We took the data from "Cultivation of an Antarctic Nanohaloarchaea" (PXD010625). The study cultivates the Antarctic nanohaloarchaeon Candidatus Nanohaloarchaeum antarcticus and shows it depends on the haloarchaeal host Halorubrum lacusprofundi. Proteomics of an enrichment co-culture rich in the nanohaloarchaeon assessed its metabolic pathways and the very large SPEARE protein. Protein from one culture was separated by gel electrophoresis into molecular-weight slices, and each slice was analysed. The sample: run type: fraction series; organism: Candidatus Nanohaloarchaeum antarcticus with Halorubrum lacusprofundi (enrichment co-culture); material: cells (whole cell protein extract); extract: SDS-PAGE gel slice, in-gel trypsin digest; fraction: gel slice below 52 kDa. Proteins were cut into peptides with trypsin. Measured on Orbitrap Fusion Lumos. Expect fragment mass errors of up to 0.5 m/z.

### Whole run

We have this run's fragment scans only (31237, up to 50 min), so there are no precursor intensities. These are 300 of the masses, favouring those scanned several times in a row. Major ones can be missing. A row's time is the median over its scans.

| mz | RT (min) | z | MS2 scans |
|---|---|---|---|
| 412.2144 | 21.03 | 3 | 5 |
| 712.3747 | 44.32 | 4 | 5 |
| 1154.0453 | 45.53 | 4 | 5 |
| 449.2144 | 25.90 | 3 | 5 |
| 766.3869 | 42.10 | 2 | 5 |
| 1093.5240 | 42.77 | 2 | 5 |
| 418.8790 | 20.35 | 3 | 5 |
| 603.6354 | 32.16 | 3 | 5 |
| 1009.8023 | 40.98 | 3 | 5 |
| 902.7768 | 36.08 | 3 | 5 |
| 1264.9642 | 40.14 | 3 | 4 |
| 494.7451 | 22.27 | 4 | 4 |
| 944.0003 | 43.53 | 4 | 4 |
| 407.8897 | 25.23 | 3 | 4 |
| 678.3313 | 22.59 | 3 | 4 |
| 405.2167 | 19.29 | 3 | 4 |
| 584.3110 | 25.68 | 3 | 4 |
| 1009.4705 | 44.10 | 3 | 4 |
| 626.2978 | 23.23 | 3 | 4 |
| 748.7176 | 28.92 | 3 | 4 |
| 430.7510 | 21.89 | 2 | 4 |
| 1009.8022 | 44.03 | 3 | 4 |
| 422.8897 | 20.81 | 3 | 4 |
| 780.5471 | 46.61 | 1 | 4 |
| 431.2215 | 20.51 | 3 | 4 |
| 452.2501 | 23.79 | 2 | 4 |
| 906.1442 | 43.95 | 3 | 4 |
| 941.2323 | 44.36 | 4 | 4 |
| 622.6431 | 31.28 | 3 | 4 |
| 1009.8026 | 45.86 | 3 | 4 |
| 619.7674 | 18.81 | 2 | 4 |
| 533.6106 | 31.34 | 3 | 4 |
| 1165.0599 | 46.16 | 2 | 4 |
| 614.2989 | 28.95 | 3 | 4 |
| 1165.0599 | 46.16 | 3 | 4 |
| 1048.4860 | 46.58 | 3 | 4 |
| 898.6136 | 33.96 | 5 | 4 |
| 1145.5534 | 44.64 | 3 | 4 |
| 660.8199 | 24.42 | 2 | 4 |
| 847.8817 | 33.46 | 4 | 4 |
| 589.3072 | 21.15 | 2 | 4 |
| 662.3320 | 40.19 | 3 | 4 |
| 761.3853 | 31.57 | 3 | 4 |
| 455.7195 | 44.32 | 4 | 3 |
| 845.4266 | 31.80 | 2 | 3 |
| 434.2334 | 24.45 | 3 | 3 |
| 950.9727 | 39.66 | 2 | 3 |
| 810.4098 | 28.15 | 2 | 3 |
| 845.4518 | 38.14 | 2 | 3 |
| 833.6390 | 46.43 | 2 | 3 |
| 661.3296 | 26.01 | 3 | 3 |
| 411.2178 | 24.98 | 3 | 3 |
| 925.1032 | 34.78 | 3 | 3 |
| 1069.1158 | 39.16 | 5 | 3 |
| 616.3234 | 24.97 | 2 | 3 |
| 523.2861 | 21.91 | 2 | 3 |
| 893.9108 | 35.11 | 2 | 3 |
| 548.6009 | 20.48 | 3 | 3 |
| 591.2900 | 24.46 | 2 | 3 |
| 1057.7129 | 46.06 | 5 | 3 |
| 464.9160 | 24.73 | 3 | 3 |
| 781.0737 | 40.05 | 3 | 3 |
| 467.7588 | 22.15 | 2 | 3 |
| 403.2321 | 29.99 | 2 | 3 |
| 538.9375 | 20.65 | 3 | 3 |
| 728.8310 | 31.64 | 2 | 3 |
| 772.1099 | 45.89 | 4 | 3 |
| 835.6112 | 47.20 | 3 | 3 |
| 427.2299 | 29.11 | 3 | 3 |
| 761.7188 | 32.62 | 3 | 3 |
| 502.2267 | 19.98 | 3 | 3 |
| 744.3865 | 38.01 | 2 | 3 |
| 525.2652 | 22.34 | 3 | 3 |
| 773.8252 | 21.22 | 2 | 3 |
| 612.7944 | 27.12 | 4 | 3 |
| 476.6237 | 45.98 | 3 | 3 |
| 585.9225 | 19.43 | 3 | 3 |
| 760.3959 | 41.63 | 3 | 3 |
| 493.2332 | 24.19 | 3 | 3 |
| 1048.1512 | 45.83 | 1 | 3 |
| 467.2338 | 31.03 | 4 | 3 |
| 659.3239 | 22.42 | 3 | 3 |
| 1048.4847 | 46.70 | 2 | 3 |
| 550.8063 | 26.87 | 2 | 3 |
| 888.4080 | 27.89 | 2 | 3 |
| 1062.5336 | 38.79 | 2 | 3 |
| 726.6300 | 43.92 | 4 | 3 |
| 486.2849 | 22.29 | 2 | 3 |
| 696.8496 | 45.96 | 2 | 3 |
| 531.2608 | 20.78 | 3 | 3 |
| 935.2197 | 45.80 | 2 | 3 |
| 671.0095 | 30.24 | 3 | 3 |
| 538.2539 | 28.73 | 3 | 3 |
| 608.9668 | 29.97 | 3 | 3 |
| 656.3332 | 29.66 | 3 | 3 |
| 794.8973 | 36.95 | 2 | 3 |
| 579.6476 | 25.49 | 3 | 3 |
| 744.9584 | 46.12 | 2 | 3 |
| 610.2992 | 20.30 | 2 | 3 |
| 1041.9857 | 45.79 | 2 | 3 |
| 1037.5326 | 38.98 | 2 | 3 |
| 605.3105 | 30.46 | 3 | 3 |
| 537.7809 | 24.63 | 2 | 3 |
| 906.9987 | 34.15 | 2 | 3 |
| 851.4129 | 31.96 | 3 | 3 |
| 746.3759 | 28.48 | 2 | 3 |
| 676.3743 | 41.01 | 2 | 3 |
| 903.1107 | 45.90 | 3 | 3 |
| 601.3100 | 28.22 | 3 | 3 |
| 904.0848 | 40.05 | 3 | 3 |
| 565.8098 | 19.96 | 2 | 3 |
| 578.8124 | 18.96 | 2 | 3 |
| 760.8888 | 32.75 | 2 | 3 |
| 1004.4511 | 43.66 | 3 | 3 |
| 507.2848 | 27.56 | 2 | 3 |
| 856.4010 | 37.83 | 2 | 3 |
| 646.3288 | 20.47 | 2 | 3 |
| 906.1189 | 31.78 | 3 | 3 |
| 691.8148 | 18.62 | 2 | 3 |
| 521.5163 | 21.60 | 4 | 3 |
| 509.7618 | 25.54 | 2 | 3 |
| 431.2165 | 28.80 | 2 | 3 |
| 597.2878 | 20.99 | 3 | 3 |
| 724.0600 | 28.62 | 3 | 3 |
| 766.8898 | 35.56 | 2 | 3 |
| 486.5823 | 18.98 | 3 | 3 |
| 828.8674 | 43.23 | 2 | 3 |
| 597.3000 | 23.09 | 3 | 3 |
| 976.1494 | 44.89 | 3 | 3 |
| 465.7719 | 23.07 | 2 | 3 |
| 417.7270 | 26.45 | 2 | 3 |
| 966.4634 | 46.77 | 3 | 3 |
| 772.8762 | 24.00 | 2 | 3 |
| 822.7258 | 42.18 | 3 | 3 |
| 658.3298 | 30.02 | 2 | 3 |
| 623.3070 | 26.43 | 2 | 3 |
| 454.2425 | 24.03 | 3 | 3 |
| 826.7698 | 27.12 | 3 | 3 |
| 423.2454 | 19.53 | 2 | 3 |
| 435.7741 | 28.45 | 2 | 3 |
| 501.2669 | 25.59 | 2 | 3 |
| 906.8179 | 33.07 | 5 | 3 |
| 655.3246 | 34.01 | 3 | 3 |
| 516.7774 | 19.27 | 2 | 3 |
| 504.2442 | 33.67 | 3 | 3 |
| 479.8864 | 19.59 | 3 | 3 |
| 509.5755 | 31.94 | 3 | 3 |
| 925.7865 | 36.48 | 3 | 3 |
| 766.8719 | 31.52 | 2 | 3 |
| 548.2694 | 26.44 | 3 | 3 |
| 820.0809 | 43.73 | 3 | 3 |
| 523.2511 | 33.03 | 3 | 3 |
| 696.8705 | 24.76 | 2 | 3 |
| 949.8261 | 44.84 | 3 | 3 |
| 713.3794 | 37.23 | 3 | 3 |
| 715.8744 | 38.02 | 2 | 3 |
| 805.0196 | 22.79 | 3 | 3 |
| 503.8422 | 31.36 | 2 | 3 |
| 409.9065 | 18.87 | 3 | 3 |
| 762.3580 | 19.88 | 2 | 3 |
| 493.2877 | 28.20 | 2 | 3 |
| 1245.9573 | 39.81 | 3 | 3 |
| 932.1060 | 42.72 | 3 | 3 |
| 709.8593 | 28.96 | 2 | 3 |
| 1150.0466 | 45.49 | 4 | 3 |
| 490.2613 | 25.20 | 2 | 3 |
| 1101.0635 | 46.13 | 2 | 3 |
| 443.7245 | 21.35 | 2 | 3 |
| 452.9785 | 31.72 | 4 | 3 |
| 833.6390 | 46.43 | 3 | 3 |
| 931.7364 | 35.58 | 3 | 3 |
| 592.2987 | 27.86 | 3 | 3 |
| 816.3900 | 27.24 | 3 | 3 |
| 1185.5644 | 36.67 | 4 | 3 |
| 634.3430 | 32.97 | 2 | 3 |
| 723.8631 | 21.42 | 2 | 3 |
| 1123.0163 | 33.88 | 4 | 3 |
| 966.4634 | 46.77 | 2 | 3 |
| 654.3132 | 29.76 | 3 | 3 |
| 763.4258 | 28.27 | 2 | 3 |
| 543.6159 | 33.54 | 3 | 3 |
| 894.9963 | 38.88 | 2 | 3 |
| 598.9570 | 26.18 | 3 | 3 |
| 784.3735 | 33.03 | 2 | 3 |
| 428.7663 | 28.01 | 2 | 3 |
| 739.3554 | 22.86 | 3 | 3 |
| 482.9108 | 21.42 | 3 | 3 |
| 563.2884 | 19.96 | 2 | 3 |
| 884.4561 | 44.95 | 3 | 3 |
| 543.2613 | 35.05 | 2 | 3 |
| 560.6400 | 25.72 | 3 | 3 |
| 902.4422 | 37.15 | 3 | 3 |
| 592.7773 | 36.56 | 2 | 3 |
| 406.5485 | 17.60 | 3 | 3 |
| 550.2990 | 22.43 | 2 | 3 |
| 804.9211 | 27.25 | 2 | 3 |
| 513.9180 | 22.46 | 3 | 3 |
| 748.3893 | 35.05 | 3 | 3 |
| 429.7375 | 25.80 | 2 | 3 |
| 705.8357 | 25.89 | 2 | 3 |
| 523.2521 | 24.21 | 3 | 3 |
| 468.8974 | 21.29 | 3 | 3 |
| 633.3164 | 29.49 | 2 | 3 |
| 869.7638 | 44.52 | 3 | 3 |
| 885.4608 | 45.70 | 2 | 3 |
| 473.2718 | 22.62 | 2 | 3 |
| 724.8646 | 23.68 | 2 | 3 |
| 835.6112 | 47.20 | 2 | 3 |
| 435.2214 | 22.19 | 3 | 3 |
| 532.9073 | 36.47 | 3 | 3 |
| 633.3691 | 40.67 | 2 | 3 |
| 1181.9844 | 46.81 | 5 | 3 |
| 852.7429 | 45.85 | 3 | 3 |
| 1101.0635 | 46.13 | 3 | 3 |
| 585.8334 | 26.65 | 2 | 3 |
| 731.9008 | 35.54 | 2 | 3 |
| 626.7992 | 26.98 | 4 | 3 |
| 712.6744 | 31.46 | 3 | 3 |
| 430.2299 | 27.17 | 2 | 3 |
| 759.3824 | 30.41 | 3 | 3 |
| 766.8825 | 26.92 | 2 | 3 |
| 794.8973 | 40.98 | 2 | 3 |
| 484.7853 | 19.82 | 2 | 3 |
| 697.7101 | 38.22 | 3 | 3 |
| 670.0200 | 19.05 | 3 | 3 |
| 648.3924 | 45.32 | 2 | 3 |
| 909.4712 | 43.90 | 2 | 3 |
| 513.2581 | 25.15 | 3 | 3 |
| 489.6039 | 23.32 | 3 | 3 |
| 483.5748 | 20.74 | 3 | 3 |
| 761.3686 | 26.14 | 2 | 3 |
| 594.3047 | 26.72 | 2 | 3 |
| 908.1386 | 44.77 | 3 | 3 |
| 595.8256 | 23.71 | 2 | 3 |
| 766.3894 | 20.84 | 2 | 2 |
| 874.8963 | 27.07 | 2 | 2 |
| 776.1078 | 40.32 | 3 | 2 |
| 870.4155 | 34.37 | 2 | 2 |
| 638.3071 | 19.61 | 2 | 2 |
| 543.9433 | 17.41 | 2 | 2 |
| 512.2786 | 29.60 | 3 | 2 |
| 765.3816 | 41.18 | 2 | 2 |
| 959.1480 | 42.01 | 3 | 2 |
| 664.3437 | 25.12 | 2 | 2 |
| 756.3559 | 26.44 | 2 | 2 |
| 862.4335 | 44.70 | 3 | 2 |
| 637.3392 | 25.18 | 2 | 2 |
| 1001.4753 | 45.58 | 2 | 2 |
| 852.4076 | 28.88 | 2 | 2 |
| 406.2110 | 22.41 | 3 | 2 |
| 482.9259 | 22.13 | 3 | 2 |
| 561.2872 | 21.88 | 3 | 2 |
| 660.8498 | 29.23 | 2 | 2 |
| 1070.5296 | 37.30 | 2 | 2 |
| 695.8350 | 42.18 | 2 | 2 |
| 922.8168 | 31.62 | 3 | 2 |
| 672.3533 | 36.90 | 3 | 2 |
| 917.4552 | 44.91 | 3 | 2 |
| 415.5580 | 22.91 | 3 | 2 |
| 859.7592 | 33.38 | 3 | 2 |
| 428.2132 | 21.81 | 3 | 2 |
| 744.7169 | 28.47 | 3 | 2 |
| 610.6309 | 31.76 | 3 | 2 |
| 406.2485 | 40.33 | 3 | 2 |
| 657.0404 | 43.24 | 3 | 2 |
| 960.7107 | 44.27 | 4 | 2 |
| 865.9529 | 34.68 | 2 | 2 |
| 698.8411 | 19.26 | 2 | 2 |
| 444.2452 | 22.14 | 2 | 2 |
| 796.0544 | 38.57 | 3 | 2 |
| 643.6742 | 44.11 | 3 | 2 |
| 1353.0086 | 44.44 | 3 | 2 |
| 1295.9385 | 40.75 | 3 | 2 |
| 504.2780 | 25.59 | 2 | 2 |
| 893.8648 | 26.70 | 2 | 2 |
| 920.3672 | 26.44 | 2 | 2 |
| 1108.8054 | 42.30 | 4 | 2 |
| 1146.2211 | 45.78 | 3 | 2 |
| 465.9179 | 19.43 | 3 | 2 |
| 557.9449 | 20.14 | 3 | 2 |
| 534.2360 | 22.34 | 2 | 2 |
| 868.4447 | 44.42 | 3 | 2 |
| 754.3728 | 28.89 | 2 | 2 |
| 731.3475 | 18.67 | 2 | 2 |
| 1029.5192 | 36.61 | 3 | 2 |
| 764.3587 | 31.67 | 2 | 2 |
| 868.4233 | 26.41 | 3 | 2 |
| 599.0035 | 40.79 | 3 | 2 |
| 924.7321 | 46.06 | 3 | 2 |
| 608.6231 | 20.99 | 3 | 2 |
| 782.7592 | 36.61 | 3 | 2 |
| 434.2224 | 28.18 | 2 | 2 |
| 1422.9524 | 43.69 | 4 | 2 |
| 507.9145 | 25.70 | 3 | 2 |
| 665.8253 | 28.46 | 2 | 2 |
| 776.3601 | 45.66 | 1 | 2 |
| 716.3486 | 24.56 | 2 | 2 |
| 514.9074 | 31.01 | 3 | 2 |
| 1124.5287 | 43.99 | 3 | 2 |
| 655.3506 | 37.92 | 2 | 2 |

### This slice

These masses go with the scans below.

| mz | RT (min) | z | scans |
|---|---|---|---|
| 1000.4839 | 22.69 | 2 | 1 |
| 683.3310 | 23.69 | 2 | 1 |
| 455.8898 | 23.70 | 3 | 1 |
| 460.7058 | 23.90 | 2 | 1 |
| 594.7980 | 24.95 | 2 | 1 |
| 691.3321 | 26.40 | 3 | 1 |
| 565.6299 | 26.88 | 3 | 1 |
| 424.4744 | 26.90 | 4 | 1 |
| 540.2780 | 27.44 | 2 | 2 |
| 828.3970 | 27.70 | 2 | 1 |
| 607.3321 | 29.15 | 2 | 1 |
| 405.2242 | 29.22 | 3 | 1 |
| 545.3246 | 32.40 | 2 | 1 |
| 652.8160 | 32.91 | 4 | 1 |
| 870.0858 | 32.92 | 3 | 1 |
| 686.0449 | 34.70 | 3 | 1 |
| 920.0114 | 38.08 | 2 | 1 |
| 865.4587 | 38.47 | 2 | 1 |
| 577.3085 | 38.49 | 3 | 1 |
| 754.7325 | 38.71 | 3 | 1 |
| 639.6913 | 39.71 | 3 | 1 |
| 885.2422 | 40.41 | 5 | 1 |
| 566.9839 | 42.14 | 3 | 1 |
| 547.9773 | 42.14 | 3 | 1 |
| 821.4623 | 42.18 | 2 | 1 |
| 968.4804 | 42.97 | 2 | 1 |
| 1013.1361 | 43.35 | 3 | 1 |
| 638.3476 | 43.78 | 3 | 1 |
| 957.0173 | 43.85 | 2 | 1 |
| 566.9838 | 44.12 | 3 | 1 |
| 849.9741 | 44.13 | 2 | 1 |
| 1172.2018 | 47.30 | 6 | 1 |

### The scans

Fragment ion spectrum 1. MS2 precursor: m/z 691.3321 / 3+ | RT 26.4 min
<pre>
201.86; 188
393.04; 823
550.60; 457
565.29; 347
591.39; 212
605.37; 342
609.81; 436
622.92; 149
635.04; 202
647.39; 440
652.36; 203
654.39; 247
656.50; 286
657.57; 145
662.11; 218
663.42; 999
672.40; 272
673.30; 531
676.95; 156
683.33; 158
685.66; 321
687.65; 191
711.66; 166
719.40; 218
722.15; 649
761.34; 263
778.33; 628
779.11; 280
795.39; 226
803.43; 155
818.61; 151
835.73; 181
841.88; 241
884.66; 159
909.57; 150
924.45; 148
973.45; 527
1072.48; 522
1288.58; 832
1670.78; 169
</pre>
Marked peaks: y3^2 or b3^2 (201.86); y7^2 (393.04); y10^2 (550.60); a5 (591.39); b17^3 or y17^3 (609.81); y6-NH3 (654.39); y12^2 (656.50); b6-H2O (672.40); b6-NH3 (673.30); y13-NH3^2 or y13-H2O^2 (683.33); precursor-H2O^3 (685.66); b7 (761.34); b15^2 or y15^2 (778.33); y16^2 or b16^2 (835.73); b9 (973.45); b10 (1072.48); b12 (1288.58); b16 (1670.78)
Possible peptides:
1) MDRDTAAPDVTDLPGDRAR | 90%

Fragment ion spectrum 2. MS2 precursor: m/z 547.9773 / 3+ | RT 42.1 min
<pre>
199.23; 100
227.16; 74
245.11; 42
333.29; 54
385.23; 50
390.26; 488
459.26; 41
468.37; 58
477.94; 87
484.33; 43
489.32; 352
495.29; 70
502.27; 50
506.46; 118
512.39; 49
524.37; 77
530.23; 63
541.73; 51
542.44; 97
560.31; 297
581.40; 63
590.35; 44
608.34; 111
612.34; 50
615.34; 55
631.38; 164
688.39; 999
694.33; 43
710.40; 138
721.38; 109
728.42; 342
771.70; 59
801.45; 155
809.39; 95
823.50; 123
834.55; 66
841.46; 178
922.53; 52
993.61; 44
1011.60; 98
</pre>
Marked peaks: a2 (199.23); b2 (227.16); y3 (333.29); y4 (390.26); b9^2 (477.94); y5 (489.32); b10^2 or y11-H2O^2 (506.46); b5-H2O (524.37); y6 (560.31); y7 (631.38); y8 (688.39); b7-H2O (710.40); b7 (728.42); y9 (801.45); b8-H2O (823.50); b8 (841.46); b10-H2O (993.61); b10 (1011.60)
Possible peptides:
1) IIESVADLLGAAVGASR | 99%

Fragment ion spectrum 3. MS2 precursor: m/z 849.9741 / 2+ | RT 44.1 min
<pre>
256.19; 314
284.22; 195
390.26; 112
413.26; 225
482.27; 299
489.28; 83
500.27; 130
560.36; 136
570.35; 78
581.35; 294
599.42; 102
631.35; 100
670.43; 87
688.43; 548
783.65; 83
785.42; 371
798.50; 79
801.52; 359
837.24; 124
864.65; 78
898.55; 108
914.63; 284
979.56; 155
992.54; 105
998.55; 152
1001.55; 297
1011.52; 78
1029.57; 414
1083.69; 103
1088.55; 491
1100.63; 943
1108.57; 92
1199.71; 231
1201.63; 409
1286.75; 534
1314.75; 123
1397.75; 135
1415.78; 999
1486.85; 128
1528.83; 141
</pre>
Relative to scan 2, this peptide measures about 57.02 Da heavier. Recurring here: scan 2's y4, y5, y6, y7, y8 and y9. Moved by the same mass: that scan's b2 to 284.22, b7 to 785.42, b8 to 898.55.
Marked peaks: a2 (256.19); b2 (284.22); y4 (390.26); b3 (413.26); b4-H2O (482.27); y5 (489.28); b4 (500.27); y6 (560.36); b11^2 (570.35); b5-H2O (581.35); b5 (599.42); y7 (631.35); b6 (670.43); y8 (688.43); b7 (785.42); y9 (801.52); b8 (898.55); y10 (914.63); y11 (1029.57); y12-NH3 (1083.69); y12 (1100.63); y13 (1199.71); y14 (1286.75); y15-H2O (1397.75); y15 (1415.78); y16 (1528.83)
Possible peptides:
1) [Carbamidomethyl]-IIESVADLLGAAVGASR | 80%
2) something unlisted | 20%

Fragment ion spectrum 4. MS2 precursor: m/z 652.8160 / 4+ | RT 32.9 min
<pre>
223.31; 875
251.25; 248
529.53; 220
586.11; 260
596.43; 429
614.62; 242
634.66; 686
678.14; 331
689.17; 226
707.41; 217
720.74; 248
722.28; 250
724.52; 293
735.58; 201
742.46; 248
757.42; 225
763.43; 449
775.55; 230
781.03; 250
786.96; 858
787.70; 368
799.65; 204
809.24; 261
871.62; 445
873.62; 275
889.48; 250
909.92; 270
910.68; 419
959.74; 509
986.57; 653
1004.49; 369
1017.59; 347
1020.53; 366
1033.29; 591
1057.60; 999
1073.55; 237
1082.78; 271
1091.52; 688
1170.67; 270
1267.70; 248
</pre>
Marked peaks: a2 (223.31); b2 (251.25); y9^2 (529.53); y10^2 (586.11); y5 (596.43); y11^2 (634.66); y12^2 (678.14); y6-NH3 or a6 (707.41); y18^3 (720.74); y6 (724.52); y13^2 (735.58); y19^3 (763.43); y20^3 (786.96); y14^2 (809.24); y7 (871.62); y8 (986.57); y9 (1057.60); y10 (1170.67); y11 (1267.70)
Possible peptides:
1) SYAQEREQFDSPIADFQAIQHK | 99%

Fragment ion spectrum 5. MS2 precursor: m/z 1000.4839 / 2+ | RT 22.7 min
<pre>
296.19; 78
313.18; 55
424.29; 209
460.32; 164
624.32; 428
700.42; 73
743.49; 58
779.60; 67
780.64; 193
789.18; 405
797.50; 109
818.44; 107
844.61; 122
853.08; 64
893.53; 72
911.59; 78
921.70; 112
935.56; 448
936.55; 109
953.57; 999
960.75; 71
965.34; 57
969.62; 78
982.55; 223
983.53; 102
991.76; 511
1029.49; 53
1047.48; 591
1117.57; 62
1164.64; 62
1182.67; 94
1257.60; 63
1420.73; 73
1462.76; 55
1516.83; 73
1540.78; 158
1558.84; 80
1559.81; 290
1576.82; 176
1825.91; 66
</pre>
Marked peaks: b3 (296.19); b4 (424.29); y3 (460.32); y6 (743.49); y15^2 (789.18); b8 (818.44); y16^2 (853.08); y17^2 (921.70); y8-H2O (935.56); y8 (953.57); y18^2 (965.34); precursor-H2O^2 (991.76); b11-H2O (1029.49); b11 (1047.48); y11-H2O (1164.64); y11 (1182.67); b13 (1257.60); y14-NH3 (1462.76); b16 (1540.78); y15-H2O (1558.84); y15-NH3 (1559.81); y15 (1576.82); b18 (1825.91)
Possible peptides:
1) ASHQPPAEGGDPIPADRER | 99%

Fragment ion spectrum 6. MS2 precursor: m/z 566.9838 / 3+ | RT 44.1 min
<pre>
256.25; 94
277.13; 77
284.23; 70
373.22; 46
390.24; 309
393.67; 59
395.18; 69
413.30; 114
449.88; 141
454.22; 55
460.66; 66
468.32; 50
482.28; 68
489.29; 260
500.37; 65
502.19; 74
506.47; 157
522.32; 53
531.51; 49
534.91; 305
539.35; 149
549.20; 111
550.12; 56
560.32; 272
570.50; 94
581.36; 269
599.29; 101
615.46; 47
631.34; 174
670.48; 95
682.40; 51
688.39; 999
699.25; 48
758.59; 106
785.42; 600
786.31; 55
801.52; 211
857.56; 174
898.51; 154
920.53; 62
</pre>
Against scan 2, the neutral mass is about 57.02 Da heavier. The peaks in common include that scan's y4, y5, y6, y7, y8 and y9. Shifted by that mass: that scan's b2 to 284.23, b7 to 785.42, b8 to 898.51.
Marked peaks: a2 (256.25); b2 (284.23); y4-NH3 (373.22); y4 (390.24); b3-H2O (395.18); b3 (413.30); b8^2 (449.88); b4-H2O (482.28); y5 (489.29); b4 (500.37); b9^2 or y11-H2O^2 (506.47); b10^2 (534.91); y6 (560.32); b11^2 (570.50); b5-H2O (581.36); b5 (599.29); y7 (631.34); b6 (670.48); y8 (688.39); b7 (785.42); b7 iso1 (786.31); y9 (801.52); b8 (898.51)
Possible peptides:
1) [Carbamidomethyl]-IIESVADLLGAAVGASR | 65%
2) IIE[Carbamidomethyl]SVADLLGAAVGASR | 5%
3) something unlisted | 30%

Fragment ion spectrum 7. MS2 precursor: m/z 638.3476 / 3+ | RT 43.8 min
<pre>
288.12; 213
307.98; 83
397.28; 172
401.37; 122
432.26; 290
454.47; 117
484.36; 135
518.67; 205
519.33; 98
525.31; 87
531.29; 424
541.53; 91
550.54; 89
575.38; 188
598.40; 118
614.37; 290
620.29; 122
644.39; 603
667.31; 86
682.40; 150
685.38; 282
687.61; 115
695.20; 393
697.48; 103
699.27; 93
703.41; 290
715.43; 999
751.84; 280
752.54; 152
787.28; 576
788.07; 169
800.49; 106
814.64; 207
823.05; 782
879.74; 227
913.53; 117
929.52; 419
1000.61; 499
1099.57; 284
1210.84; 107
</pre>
Marked peaks: b2 (288.12); b3 (401.37); y3 (432.26); y4 (531.29); b10-H2O^2 (541.53); b10^2 (550.54); b5-H2O (598.40); y5 (644.39); b6-H2O (685.38); y6-H2O or y13-H2O^2 (697.48); b6 (703.41); y6 (715.43); b7 (800.49); y7 (814.64); b8 (913.53); y8 (929.52); y9 (1000.61); b10 (1099.57); y11 (1210.84)
Possible peptides:
1) TWITNSPIADVAIVWAR | 99%

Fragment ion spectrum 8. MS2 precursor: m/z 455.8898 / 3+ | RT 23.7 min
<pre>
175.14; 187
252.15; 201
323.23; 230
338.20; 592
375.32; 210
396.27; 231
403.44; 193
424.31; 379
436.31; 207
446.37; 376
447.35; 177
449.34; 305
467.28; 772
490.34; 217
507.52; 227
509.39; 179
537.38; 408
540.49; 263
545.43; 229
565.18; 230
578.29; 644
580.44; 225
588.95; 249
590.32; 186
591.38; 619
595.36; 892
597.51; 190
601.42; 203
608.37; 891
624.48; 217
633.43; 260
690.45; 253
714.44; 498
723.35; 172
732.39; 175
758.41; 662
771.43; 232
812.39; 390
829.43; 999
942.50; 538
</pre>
Marked peaks: y1 (175.14); y2 (338.20); a4 (396.27); b4 (424.31); y3 (467.28); b5 (537.38); y8^2 (540.49); y4-NH3 (578.29); b6-H2O (590.32); y4 (595.36); y9^2 (597.51); b6 (608.37); y5 (758.41); b7 (771.43); y6 (829.43); y7 (942.50)
Possible peptides:
1) TANHIAYQEYR | 99%

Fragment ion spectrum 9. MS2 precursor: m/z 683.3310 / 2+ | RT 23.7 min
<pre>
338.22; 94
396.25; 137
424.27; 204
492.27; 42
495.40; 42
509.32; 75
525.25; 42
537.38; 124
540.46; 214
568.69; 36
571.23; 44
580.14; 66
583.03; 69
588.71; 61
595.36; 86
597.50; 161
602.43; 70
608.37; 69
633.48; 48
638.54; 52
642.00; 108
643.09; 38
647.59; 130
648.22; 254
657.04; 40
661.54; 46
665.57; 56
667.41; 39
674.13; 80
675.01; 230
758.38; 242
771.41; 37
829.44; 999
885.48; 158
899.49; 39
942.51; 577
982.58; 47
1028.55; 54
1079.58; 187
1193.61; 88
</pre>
Same neutral mass as scan 8, at another charge and at about the same time. The peaks in common include that scan's b7, y2, y4, y5, y6, y7, y8^2 and y9^2.
Marked peaks: y2 (338.22); a4 (396.25); b4 (424.27); a5 (509.32); b5 (537.38); y8^2 (540.46); y4 (595.36); y9^2 (597.50); b6 (608.37); precursor-H2O^2 (674.13); y5 (758.38); b7 (771.41); y6 (829.44); b8 (899.49); y7 (942.51); b9 (1028.55); y8 (1079.58); y9 (1193.61)
Possible peptides:
1) TANHIAYQEYR | 99%

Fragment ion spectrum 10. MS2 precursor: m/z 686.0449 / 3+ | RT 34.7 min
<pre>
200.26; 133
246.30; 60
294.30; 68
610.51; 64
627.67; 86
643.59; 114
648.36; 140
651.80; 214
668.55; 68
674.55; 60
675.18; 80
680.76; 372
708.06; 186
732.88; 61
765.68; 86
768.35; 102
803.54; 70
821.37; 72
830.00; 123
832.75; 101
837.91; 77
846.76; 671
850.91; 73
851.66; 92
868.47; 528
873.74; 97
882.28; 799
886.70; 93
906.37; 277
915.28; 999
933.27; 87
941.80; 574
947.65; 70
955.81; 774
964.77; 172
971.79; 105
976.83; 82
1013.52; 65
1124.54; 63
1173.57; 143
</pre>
Marked peaks: y2 (294.30); y16^3 (610.51); b11^2 (627.67); y11^2 (643.59); y17^3 (648.36); y12^2 (708.06); y13^2 (765.68); y7 (803.54); y14^2 (830.00); b15^2 (846.76); b16^2 (882.28); y15^2 (886.70); y16^2 (915.28); b17^2 (955.81); y17^2 (971.79)
Possible peptides:
1) NLGLEDERGLRPVLEAFK | 99%

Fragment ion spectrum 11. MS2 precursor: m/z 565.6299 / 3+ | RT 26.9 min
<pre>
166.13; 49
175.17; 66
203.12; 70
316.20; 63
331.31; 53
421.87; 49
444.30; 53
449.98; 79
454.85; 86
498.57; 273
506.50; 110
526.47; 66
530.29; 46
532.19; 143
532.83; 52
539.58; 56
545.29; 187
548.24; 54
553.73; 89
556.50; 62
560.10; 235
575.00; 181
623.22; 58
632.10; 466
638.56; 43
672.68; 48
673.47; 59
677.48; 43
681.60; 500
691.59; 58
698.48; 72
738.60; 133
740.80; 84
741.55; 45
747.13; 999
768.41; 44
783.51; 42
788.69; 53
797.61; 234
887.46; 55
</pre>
Marked peaks: y2^2 (166.13); b2 (203.12); b3-H2O (316.20); y2 (331.31); y8^2 (449.98); y12^3 (454.85); y13^3 (498.57); y9^2 (506.50); b5-NH3 (530.29); y14^3 (532.19); b10^2 (548.24); precursor-H2O^3 (560.10); y10^2 (575.00); y11^2 (632.10); y12^2 (681.60); y13^2 (747.13); y14^2 or b7 (797.61)
Possible peptides:
1) TTMVNHLLANPGDRR | 99%

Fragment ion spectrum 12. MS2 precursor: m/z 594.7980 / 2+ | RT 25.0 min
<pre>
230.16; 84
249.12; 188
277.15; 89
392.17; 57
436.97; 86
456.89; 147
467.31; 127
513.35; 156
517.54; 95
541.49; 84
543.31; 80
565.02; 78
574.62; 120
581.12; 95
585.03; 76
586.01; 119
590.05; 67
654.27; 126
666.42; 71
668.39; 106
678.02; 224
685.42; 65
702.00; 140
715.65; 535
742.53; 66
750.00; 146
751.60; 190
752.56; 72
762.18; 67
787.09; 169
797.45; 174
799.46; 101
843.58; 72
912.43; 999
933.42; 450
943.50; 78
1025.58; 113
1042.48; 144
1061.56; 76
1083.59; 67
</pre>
Marked peaks: a2 (249.12); b2 (277.15); b3 (392.17); y8^2 (456.89); y9^2 (513.35); precursor-H2O^2 (586.01); y6 (668.39); y7 (797.45); y8 (912.43); b8 (943.50); y9 (1025.58); b9 (1042.48)
Possible peptides:
1) YLDEGHDIVK | 99%

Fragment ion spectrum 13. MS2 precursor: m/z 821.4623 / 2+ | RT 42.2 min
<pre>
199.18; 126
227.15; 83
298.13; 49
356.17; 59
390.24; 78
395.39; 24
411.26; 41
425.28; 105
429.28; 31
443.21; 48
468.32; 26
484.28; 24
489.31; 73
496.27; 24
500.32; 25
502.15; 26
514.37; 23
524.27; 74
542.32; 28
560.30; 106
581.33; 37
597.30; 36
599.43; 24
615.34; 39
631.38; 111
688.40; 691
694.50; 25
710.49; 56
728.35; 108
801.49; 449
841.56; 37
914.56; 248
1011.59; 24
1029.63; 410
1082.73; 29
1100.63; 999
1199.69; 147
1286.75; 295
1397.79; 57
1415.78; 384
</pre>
Same neutral mass as scan 2, in a different charge state and at about the same time. Shared peaks include that scan's b7, b8, y4, y5, y6, y7, y8 and y9.
Marked peaks: a2 (199.18); b2 (227.15); b3 (356.17); y4 (390.24); b4-H2O (425.28); b4 (443.21); y5 (489.31); a5 (514.37); b5-H2O (524.27); y6 (560.30); y7 (631.38); y8 (688.40); b7-H2O (710.49); b7 (728.35); y9 (801.49); b8 (841.56); y10 (914.56); y11 (1029.63); b11 (1082.73); y12 (1100.63); y13 (1199.69); y14 (1286.75); y15-H2O (1397.79); y15 (1415.78)
Possible peptides:
1) IIESVADLLGAAVGASR | 99%

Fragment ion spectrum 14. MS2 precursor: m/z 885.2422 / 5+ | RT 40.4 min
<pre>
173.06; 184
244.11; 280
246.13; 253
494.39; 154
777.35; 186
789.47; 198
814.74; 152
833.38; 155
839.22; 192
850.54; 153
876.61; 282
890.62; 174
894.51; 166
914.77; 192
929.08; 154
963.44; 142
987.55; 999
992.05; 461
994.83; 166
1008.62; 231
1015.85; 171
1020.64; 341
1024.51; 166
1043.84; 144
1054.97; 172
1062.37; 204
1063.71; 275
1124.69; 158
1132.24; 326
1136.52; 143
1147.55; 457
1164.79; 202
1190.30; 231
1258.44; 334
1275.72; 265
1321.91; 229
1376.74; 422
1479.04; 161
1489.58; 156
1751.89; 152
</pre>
Marked peaks: b2 (173.06); b3 (244.11); y2 (246.13); y8^2 (494.39); y6 (789.47); y21^3 (839.22); b9-NH3 (850.54); y7 (890.62); b26^3 (929.08); y8 (987.55); y16^2 (994.83); b28^3 (1015.85); y26^3 (1024.51); b11 (1124.69); y19^2 (1132.24); y9 (1147.55); y21^2 (1258.44); y10 (1275.72); y11 (1376.74); y25^2 (1479.04); y12 (1489.58); y14 (1751.89)
Possible peptides:
1) TAAVNPNQAKEILIEAIEHDGFAHVDFLTQC[Carbamidomethyl]PTWNKDAR via the M+2 peak | 98%

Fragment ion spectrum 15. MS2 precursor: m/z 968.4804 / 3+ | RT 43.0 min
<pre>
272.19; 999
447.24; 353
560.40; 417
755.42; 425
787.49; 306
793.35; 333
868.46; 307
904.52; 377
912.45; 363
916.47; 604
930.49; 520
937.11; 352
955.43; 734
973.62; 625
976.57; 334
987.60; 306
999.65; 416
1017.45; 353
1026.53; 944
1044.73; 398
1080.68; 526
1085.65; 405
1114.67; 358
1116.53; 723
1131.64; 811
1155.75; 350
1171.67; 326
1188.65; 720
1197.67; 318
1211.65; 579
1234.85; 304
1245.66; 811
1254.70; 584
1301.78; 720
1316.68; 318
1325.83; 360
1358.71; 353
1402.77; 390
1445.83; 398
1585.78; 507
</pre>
Marked peaks: b3 (272.19); y14^2 (793.35); y7 (868.46); y8 (955.43); b21^2 or b11 (1017.45); y9 (1026.53); y11 (1254.70); b14 (1316.68); y12 (1325.83); y14 (1585.78)
Possible peptides:
1) AISAFATAGQVLGEPYADIASDALSFC[Carbamidomethyl]R via the M+2 peak | 90%

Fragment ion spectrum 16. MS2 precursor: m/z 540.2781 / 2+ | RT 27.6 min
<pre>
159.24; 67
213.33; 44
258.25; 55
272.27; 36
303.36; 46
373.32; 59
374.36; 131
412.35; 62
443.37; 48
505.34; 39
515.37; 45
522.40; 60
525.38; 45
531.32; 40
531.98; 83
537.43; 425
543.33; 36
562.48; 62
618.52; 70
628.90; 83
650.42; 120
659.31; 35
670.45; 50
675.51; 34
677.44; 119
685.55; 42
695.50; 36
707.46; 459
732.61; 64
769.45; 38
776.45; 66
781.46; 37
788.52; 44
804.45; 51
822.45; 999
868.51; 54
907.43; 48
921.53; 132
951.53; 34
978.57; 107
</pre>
Marked peaks: b2 (159.24); b3 (258.25); y3 (303.36); b4 (373.32); y4 (374.36); b5-H2O (412.35); a6 (515.37); b6-H2O (525.38); precursor-H2O^2 (531.32); y5 (537.43); b6 (543.33); y6 (650.42); y7 (707.46); y8-H2O (804.45); y8 (822.45); y9 (921.53); y10 (978.57)
Possible peptides:
1) TGVDGLYAAGR | 99%

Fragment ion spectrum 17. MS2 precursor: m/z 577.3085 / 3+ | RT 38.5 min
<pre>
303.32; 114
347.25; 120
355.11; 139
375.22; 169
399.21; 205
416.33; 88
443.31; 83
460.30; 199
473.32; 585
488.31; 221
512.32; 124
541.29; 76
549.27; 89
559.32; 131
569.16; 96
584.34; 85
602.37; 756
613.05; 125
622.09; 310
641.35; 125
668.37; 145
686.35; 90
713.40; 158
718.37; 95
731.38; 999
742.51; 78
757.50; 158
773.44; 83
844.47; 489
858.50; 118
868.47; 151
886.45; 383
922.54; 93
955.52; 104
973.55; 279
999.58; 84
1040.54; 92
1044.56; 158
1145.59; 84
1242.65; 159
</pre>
Marked peaks: y2 (303.32); a4 (347.25); b4 (375.22); y3-NH3 (399.21); y3 (416.33); a5 (460.30); y4 (473.32); b5 (488.31); y5-H2O (584.34); y5 (602.37); y11-H2O^2 (613.05); y11^2 (622.09); b7-H2O (668.37); b7 (686.35); y6-H2O (713.40); y6 (731.38); b8 (757.50); y7 (844.47); b9-H2O (868.47); b9 (886.45); y8-H2O (955.52); y8 (973.55); b10 (999.58); y9 (1044.56); y10 (1145.59); y11 (1242.65)
Possible peptides:
1) IGFGLPTAELEEGLQR | 99%

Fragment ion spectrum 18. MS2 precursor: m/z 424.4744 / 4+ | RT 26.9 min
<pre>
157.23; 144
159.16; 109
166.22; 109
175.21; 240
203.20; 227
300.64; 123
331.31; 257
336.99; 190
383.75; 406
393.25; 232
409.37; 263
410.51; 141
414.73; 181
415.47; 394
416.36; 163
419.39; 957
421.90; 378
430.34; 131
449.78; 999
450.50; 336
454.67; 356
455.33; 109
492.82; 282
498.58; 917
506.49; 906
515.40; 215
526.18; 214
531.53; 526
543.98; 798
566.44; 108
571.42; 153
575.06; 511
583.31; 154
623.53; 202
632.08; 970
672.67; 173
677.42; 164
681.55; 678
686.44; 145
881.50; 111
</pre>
The same neutral mass as scan 11, at another charge and at about the same time. Shared peaks include that scan's y2^2, y8^2, y9^2, y10^2, y11^2, y12^2, y12^3 and y13^3.
Marked peaks: y2^2 (166.22); y1 (175.21); b2 (203.20); y5^2 or y8^3 (300.64); y2 (331.31); y10^3 (383.75); y7^2 (393.25); y11^3 (421.90); y8^2 (449.78); y12^3 (454.67); y13^3 (498.58); y9^2 (506.49); y10^2 (575.06); y5-NH3 (583.31); y11^2 (632.08); y12-H2O^2 (672.67); y12^2 (681.55); y8-NH3 (881.50)
Possible peptides:
1) TTMVNHLLANPGDRR | 99%

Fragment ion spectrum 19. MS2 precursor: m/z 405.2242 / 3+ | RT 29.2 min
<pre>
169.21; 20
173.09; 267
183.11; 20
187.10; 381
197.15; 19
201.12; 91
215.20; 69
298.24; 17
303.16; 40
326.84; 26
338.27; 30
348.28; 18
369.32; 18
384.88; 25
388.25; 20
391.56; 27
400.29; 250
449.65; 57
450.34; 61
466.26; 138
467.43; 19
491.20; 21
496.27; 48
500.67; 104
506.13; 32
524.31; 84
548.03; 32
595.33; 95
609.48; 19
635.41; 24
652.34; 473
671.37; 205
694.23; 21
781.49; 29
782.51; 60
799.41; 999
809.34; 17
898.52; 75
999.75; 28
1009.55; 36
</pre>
Marked peaks: a2 (187.10); b2 (215.20); y2 (303.16); y5^2 (326.84); y6^2 (400.29); y7^2 (449.65); y3 (466.26); y3 iso1 (467.43); y8^2 (500.67); y4 (595.33); y5-NH3 (635.41); y5 (652.34); y6-H2O (781.49); y6 (799.41); y7 (898.52)
Possible peptides:
1) TLTVFGEYRK | 99%

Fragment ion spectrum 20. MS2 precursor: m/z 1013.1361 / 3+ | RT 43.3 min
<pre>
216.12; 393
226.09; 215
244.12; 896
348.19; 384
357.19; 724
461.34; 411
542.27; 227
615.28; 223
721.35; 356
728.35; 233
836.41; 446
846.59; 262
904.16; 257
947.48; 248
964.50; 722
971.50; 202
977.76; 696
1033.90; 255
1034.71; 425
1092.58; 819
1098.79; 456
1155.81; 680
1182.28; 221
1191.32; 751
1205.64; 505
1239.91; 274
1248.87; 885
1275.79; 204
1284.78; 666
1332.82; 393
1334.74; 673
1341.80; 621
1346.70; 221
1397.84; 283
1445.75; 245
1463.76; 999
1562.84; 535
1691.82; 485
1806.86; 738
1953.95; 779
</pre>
Marked peaks: a2 (216.12); b2-H2O (226.09); b2 (244.12); y4 (348.19); b3 (357.19); y5 (461.34); b5 (542.27); y7 (721.35); b7 (728.35); y8 (836.41); y15^2 (846.59); y16^2 (904.16); y9-NH3 (947.48); y9 (964.50); b9 (971.50); y17^2 (977.76); y18^2 (1033.90); y10 (1092.58); y19^2 (1098.79); y20^2 (1155.81); y21-H2O^2 (1182.28); y21^2 (1191.32); y11 (1205.64); y22-H2O^2 or y22-NH3^2 (1239.91); y22^2 (1248.87); y23-NH3^2 (1275.79); y12 (1334.74); b12 (1346.70); y25^2 (1397.84); y13-H2O (1445.75); y13 (1463.76); y14 (1562.84); y15 (1691.82); y16 (1806.86); y17 (1953.95)
Possible peptides:
1) NELNADANELFDEVEELKQDMELGSGK | 99%

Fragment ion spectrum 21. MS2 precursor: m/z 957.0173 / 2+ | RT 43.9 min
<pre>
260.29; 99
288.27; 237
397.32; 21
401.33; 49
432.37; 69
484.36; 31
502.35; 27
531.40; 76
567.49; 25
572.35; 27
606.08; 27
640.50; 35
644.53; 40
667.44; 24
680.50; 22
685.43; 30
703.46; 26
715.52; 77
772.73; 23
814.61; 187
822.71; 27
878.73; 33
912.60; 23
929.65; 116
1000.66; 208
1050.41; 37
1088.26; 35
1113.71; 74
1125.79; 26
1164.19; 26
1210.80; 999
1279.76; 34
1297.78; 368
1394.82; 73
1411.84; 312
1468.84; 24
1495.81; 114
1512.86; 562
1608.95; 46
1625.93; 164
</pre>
The same neutral mass as scan 7, in a different charge state and at about the same time. Shared peaks include scan 7's y3, y4, y5, y6, y7, y8, y9 and y11.
Marked peaks: a2 (260.29); b2 (288.27); b3 (401.33); y3 (432.37); b4-H2O (484.36); b4 (502.35); y4 (531.40); y11^2 (606.08); y12-H2O^2 (640.50); y5 (644.53); b6-H2O (685.43); b6 (703.46); y6 (715.52); y7 (814.61); y8-NH3 (912.60); y8 (929.65); y9 (1000.66); y10 (1113.71); y11 (1210.80); y12-H2O (1279.76); y12 (1297.78); y13-NH3 (1394.82); y13 (1411.84); y14-NH3 (1495.81); y14 (1512.86); y15-NH3 (1608.95); y15 (1625.93)
Possible peptides:
1) TWITNSPIADVAIVWAR | 99%

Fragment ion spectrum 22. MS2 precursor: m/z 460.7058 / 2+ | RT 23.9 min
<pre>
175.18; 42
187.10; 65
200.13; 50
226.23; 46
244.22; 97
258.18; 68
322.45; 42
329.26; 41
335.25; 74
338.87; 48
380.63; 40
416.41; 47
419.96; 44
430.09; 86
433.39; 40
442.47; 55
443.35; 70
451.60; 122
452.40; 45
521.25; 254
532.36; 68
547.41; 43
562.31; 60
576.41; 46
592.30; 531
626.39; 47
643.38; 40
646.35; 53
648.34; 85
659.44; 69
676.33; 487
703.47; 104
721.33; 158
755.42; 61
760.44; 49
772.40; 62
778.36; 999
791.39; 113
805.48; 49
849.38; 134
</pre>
Marked peaks: y1 (175.18); b3 (200.13); b4 (329.26); y2 (335.25); precursor-H2O^2 (451.60); y3 (521.25); y4 (592.30); y5 (721.33); y6-H2O (760.44); y6 (778.36); y7 (849.38)
Possible peptides:
1) AAGEAWC[Carbamidomethyl]R | 99%

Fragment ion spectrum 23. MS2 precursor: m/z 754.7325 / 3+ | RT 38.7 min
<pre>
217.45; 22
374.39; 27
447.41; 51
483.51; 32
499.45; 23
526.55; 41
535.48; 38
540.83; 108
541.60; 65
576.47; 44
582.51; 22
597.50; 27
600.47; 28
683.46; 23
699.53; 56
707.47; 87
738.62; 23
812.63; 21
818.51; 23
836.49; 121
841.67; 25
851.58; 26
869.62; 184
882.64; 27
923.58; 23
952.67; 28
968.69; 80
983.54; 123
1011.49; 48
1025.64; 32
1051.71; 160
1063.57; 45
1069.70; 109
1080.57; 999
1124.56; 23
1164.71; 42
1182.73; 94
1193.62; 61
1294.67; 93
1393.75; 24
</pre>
Marked peaks: y3 (374.39); b5 (499.45); b11-H2O^2 (526.55); b11^2 (535.48); y9^2 (540.83); b6-H2O (582.51); y10^2 (597.50); b6 (600.47); b7 (699.53); y6 (707.47); b8-H2O (738.62); y7-H2O (818.51); y7 (836.49); a9 (841.67); b9-H2O (851.58); b9 (869.62); y16^2 (882.64); b10 (968.69); y8 (983.54); b11-H2O (1051.71); y9-NH3 (1063.57); b11 (1069.70); y9 (1080.57); b12-H2O (1164.71); b12 (1182.73); y10 (1193.62); y11 (1294.67); y12 (1393.75)
Possible peptides:
1) KEGALTVGIVTLPFEM[Oxidation]EGQAR | 99%

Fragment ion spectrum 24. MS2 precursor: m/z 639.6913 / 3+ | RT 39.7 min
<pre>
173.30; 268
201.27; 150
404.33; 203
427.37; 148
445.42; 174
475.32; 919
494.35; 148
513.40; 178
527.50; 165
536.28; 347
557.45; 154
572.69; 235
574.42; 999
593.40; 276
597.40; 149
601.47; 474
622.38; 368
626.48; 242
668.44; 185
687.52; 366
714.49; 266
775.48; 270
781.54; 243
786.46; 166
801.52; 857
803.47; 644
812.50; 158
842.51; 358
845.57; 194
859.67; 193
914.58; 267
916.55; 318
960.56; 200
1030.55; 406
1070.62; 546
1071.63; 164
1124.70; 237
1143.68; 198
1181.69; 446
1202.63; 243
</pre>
Marked peaks: y4-H2O (427.37); y4 (445.42); b5 (513.40); b10^2 (536.28); y6 or b11^2 (601.47); b6 (626.48); y7 (714.49); b8 (842.51); y8 (845.57); y9 (960.56); b10 (1070.62); b10 iso1 (1071.63); y11 (1202.63)
Possible peptides:
1) RVSGLISELDMLGVINAK via the M+2 peak | 90%

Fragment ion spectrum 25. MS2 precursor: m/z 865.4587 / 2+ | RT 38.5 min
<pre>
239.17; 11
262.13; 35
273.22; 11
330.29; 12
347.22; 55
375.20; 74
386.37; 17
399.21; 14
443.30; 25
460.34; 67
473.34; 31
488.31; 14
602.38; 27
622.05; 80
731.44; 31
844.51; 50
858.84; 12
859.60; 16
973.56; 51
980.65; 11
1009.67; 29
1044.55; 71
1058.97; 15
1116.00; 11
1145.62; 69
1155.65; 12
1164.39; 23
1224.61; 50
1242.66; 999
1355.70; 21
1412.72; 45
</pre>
The same neutral mass as scan 17, at another charge and at about the same time. Shared peaks include that scan's y5, y6, y7, y8, y9, y10, y11 and y11^2.
Marked peaks: a4 (347.22); b4 (375.20); a5 (460.34); y4 (473.34); b5 (488.31); y5 (602.38); y11^2 (622.05); y6 (731.44); y7 (844.51); y8 (973.56); y9 (1044.55); y10 (1145.62); y11-H2O (1224.61); y11 (1242.66); y12 (1355.70); y13 (1412.72)
Possible peptides:
1) IGFGLPTAELEEGLQR | 99%

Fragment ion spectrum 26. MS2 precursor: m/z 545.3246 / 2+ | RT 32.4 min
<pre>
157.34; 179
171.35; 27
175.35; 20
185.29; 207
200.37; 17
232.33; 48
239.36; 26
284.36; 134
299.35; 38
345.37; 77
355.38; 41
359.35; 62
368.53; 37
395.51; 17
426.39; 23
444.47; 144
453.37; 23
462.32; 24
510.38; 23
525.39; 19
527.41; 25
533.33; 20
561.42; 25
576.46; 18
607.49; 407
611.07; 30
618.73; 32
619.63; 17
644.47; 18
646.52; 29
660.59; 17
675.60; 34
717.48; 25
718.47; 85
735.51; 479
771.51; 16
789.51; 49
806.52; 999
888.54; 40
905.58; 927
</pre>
Marked peaks: a2 or y1-H2O (157.34); y1 (175.35); b2 (185.29); y2 (232.33); b3 (284.36); y3 (345.37); b4 (355.38); y6^2 (368.53); y4-H2O (426.39); y4 (444.47); y8^2 (453.37); y5 (607.49); b6 (646.52); y6-NH3 (718.47); y6 (735.51); y7-NH3 (789.51); y7 (806.52); y8-NH3 (888.54); y8 (905.58)
Possible peptides:
1) AIVAQYVLGR | 99%

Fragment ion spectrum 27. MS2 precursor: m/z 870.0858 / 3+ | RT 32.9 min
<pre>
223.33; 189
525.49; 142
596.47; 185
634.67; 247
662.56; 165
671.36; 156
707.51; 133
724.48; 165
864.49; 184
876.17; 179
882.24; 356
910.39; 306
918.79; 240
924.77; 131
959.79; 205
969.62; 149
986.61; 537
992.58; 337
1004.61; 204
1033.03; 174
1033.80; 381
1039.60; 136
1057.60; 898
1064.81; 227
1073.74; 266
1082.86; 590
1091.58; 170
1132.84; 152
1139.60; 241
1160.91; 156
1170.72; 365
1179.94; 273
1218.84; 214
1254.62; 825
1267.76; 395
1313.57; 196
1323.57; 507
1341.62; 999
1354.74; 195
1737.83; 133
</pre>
Same neutral mass as scan 4, at another charge and at about the same time. The peaks in common include that scan's y5, y6, y8, y9, y10, y11 and y11^2.
Marked peaks: a2 (223.33); y4 (525.49); y5 (596.47); y11^2 (634.67); b11-H2O^2 (662.56); b11^2 (671.36); y6-NH3 (707.51); y6 (724.48); b7 (864.49); y8-NH3 (969.62); y8 (986.61); b8 (992.58); b18-H2O^2 (1033.80); y9-H2O (1039.60); y9 (1057.60); b9 (1139.60); y10 (1170.72); y20^2 (1179.94); b10 (1254.62); y11 (1267.76); b11 (1341.62); y12 (1354.74); b15 (1737.83)
Possible peptides:
1) SYAQEREQFDSPIADFQAIQHK | 99%

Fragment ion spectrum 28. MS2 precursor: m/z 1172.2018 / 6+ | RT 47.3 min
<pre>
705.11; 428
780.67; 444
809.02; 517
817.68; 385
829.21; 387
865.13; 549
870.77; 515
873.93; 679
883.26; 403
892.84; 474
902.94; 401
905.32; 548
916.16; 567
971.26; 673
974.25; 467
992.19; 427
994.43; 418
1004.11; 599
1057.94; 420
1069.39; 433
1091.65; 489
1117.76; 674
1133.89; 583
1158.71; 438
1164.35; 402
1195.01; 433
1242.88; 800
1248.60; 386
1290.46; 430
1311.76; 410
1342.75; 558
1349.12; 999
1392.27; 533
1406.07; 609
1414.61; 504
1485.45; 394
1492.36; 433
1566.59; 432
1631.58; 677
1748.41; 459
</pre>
Marked peaks: no ion series assigned
Possible peptides: not identified

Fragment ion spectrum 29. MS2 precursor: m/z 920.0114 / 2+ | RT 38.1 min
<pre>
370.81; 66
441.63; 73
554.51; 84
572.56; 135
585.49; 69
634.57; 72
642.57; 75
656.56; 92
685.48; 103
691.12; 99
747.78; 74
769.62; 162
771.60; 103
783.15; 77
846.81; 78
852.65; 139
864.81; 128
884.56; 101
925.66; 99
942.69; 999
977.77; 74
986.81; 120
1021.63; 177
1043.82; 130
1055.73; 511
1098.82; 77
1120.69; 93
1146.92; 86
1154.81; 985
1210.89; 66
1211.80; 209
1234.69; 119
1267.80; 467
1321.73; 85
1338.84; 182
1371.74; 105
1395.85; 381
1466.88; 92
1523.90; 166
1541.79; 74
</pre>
Marked peaks: b7 (572.56); y13^2 (634.57); b8 (685.48); y19^2 (884.56); y10 (942.69); y11 (1055.73); y12 (1154.81); y13 (1267.80); y14 (1338.84); y15 (1395.85); y16 (1466.88); y17 (1523.90)
Possible peptides:
1) AMIGAGAIVLPGVTVGEGAR | 90%

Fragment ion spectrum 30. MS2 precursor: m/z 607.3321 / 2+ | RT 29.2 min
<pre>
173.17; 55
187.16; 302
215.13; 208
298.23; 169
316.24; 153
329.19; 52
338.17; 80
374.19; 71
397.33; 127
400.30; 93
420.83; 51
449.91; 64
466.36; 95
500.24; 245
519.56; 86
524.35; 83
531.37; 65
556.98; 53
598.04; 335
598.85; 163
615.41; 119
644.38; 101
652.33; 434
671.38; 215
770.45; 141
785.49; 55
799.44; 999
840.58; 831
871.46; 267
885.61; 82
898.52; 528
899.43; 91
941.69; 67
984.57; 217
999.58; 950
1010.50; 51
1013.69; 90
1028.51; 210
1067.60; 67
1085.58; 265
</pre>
Same neutral mass as scan 19, in a different charge state and at about the same time. Recurring here: scan 19's b2, y3, y5, y6, y6^2, y7, y7^2 and y8^2.
Marked peaks: a2 (187.16); b2 (215.13); b3-H2O (298.23); b3 (316.24); b4-H2O (397.33); y6^2 (400.30); y7^2 (449.91); y3 (466.36); y8^2 (500.24); y9^2 (556.98); precursor-H2O^2 (598.04); y5 (652.33); y6 (799.44); y7 (898.52); y7 iso1 (899.43); y8 (999.58); b9 (1067.60)
Possible peptides:
1) TLTVFGEYRK | 99%

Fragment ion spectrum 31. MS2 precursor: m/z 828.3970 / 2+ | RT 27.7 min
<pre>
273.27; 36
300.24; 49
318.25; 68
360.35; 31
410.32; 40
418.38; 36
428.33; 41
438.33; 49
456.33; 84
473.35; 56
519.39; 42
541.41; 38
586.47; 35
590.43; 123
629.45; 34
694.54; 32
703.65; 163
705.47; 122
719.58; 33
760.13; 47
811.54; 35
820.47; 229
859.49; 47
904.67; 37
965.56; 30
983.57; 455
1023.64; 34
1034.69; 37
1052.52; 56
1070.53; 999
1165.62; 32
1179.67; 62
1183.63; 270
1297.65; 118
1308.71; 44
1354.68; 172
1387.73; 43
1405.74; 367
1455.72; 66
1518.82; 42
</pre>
Marked peaks: y4 (418.38); b5-NH3 (456.33); b5 (473.35); y5 (519.39); b6 (586.47); y6 (590.43); y7 (705.47); y14-H2O^2 (719.58); y8 (820.47); y9-H2O (965.56); y9 (983.57); y10-H2O (1052.52); y10 (1070.53); y11-H2O (1165.62); y11 (1183.63); y12 (1297.65); y13 (1354.68); y14 (1455.72)
Possible peptides:
1) LSTGNLSYDDATATAR | 99%

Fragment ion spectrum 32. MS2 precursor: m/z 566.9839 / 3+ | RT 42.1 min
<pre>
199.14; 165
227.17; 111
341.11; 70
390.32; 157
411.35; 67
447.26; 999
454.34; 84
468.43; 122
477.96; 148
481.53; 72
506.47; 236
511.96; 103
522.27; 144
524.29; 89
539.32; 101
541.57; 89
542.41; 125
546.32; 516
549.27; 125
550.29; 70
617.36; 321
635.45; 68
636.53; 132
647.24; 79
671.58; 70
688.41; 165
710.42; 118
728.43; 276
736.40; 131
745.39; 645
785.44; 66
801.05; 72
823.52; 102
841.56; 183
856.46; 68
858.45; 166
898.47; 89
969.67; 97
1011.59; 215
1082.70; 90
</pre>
Marked peaks: no ion series assigned
Possible peptides: unassigned

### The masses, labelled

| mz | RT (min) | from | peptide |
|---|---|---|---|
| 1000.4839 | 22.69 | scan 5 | ASHQPPAEGGDPIPADRER |
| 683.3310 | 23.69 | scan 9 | TANHIAYQEYR |
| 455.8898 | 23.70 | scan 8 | TANHIAYQEYR |
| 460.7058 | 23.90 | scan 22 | AAGEAWC[Carbamidomethyl]R |
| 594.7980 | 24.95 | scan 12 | YLDEGHDIVK |
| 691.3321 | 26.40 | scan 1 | MDRDTAAPDVTDLPGDRAR |
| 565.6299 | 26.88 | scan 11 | TTMVNHLLANPGDRR |
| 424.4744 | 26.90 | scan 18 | TTMVNHLLANPGDRR |
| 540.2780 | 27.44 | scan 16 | TGVDGLYAAGR |
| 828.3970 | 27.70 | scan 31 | LSTGNLSYDDATATAR |
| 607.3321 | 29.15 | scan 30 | TLTVFGEYRK |
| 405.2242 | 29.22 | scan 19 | TLTVFGEYRK |
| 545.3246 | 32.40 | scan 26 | AIVAQYVLGR |
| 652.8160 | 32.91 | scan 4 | SYAQEREQFDSPIADFQAIQHK |
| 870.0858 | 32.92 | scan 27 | SYAQEREQFDSPIADFQAIQHK |
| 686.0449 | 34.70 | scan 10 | NLGLEDERGLRPVLEAFK |
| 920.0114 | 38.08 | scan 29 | AMIGAGAIVLPGVTVGEGAR |
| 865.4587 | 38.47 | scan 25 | IGFGLPTAELEEGLQR |
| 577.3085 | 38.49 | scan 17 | IGFGLPTAELEEGLQR |
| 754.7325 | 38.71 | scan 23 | KEGALTVGIVTLPFEM[Oxidation]EGQAR |
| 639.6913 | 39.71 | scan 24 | RVSGLISELDMLGVINAK via the M+2 peak |
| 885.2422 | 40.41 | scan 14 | TAAVNPNQAKEILIEAIEHDGFAHVDFLTQC[Carbamidomethyl]PTWNKDAR via the M+2 peak |
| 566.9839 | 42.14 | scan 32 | unassigned |
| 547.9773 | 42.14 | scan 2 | IIESVADLLGAAVGASR |
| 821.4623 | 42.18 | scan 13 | IIESVADLLGAAVGASR |
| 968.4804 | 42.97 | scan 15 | AISAFATAGQVLGEPYADIASDALSFC[Carbamidomethyl]R via the M+2 peak |
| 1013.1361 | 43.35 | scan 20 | NELNADANELFDEVEELKQDMELGSGK |
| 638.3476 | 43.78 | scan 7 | TWITNSPIADVAIVWAR |
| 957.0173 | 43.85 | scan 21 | TWITNSPIADVAIVWAR |
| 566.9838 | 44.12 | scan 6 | [Carbamidomethyl]-IIESVADLLGAAVGASR (uncertain) |
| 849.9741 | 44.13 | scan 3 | [Carbamidomethyl]-IIESVADLLGAAVGASR (uncertain) |
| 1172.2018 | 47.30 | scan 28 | unassigned |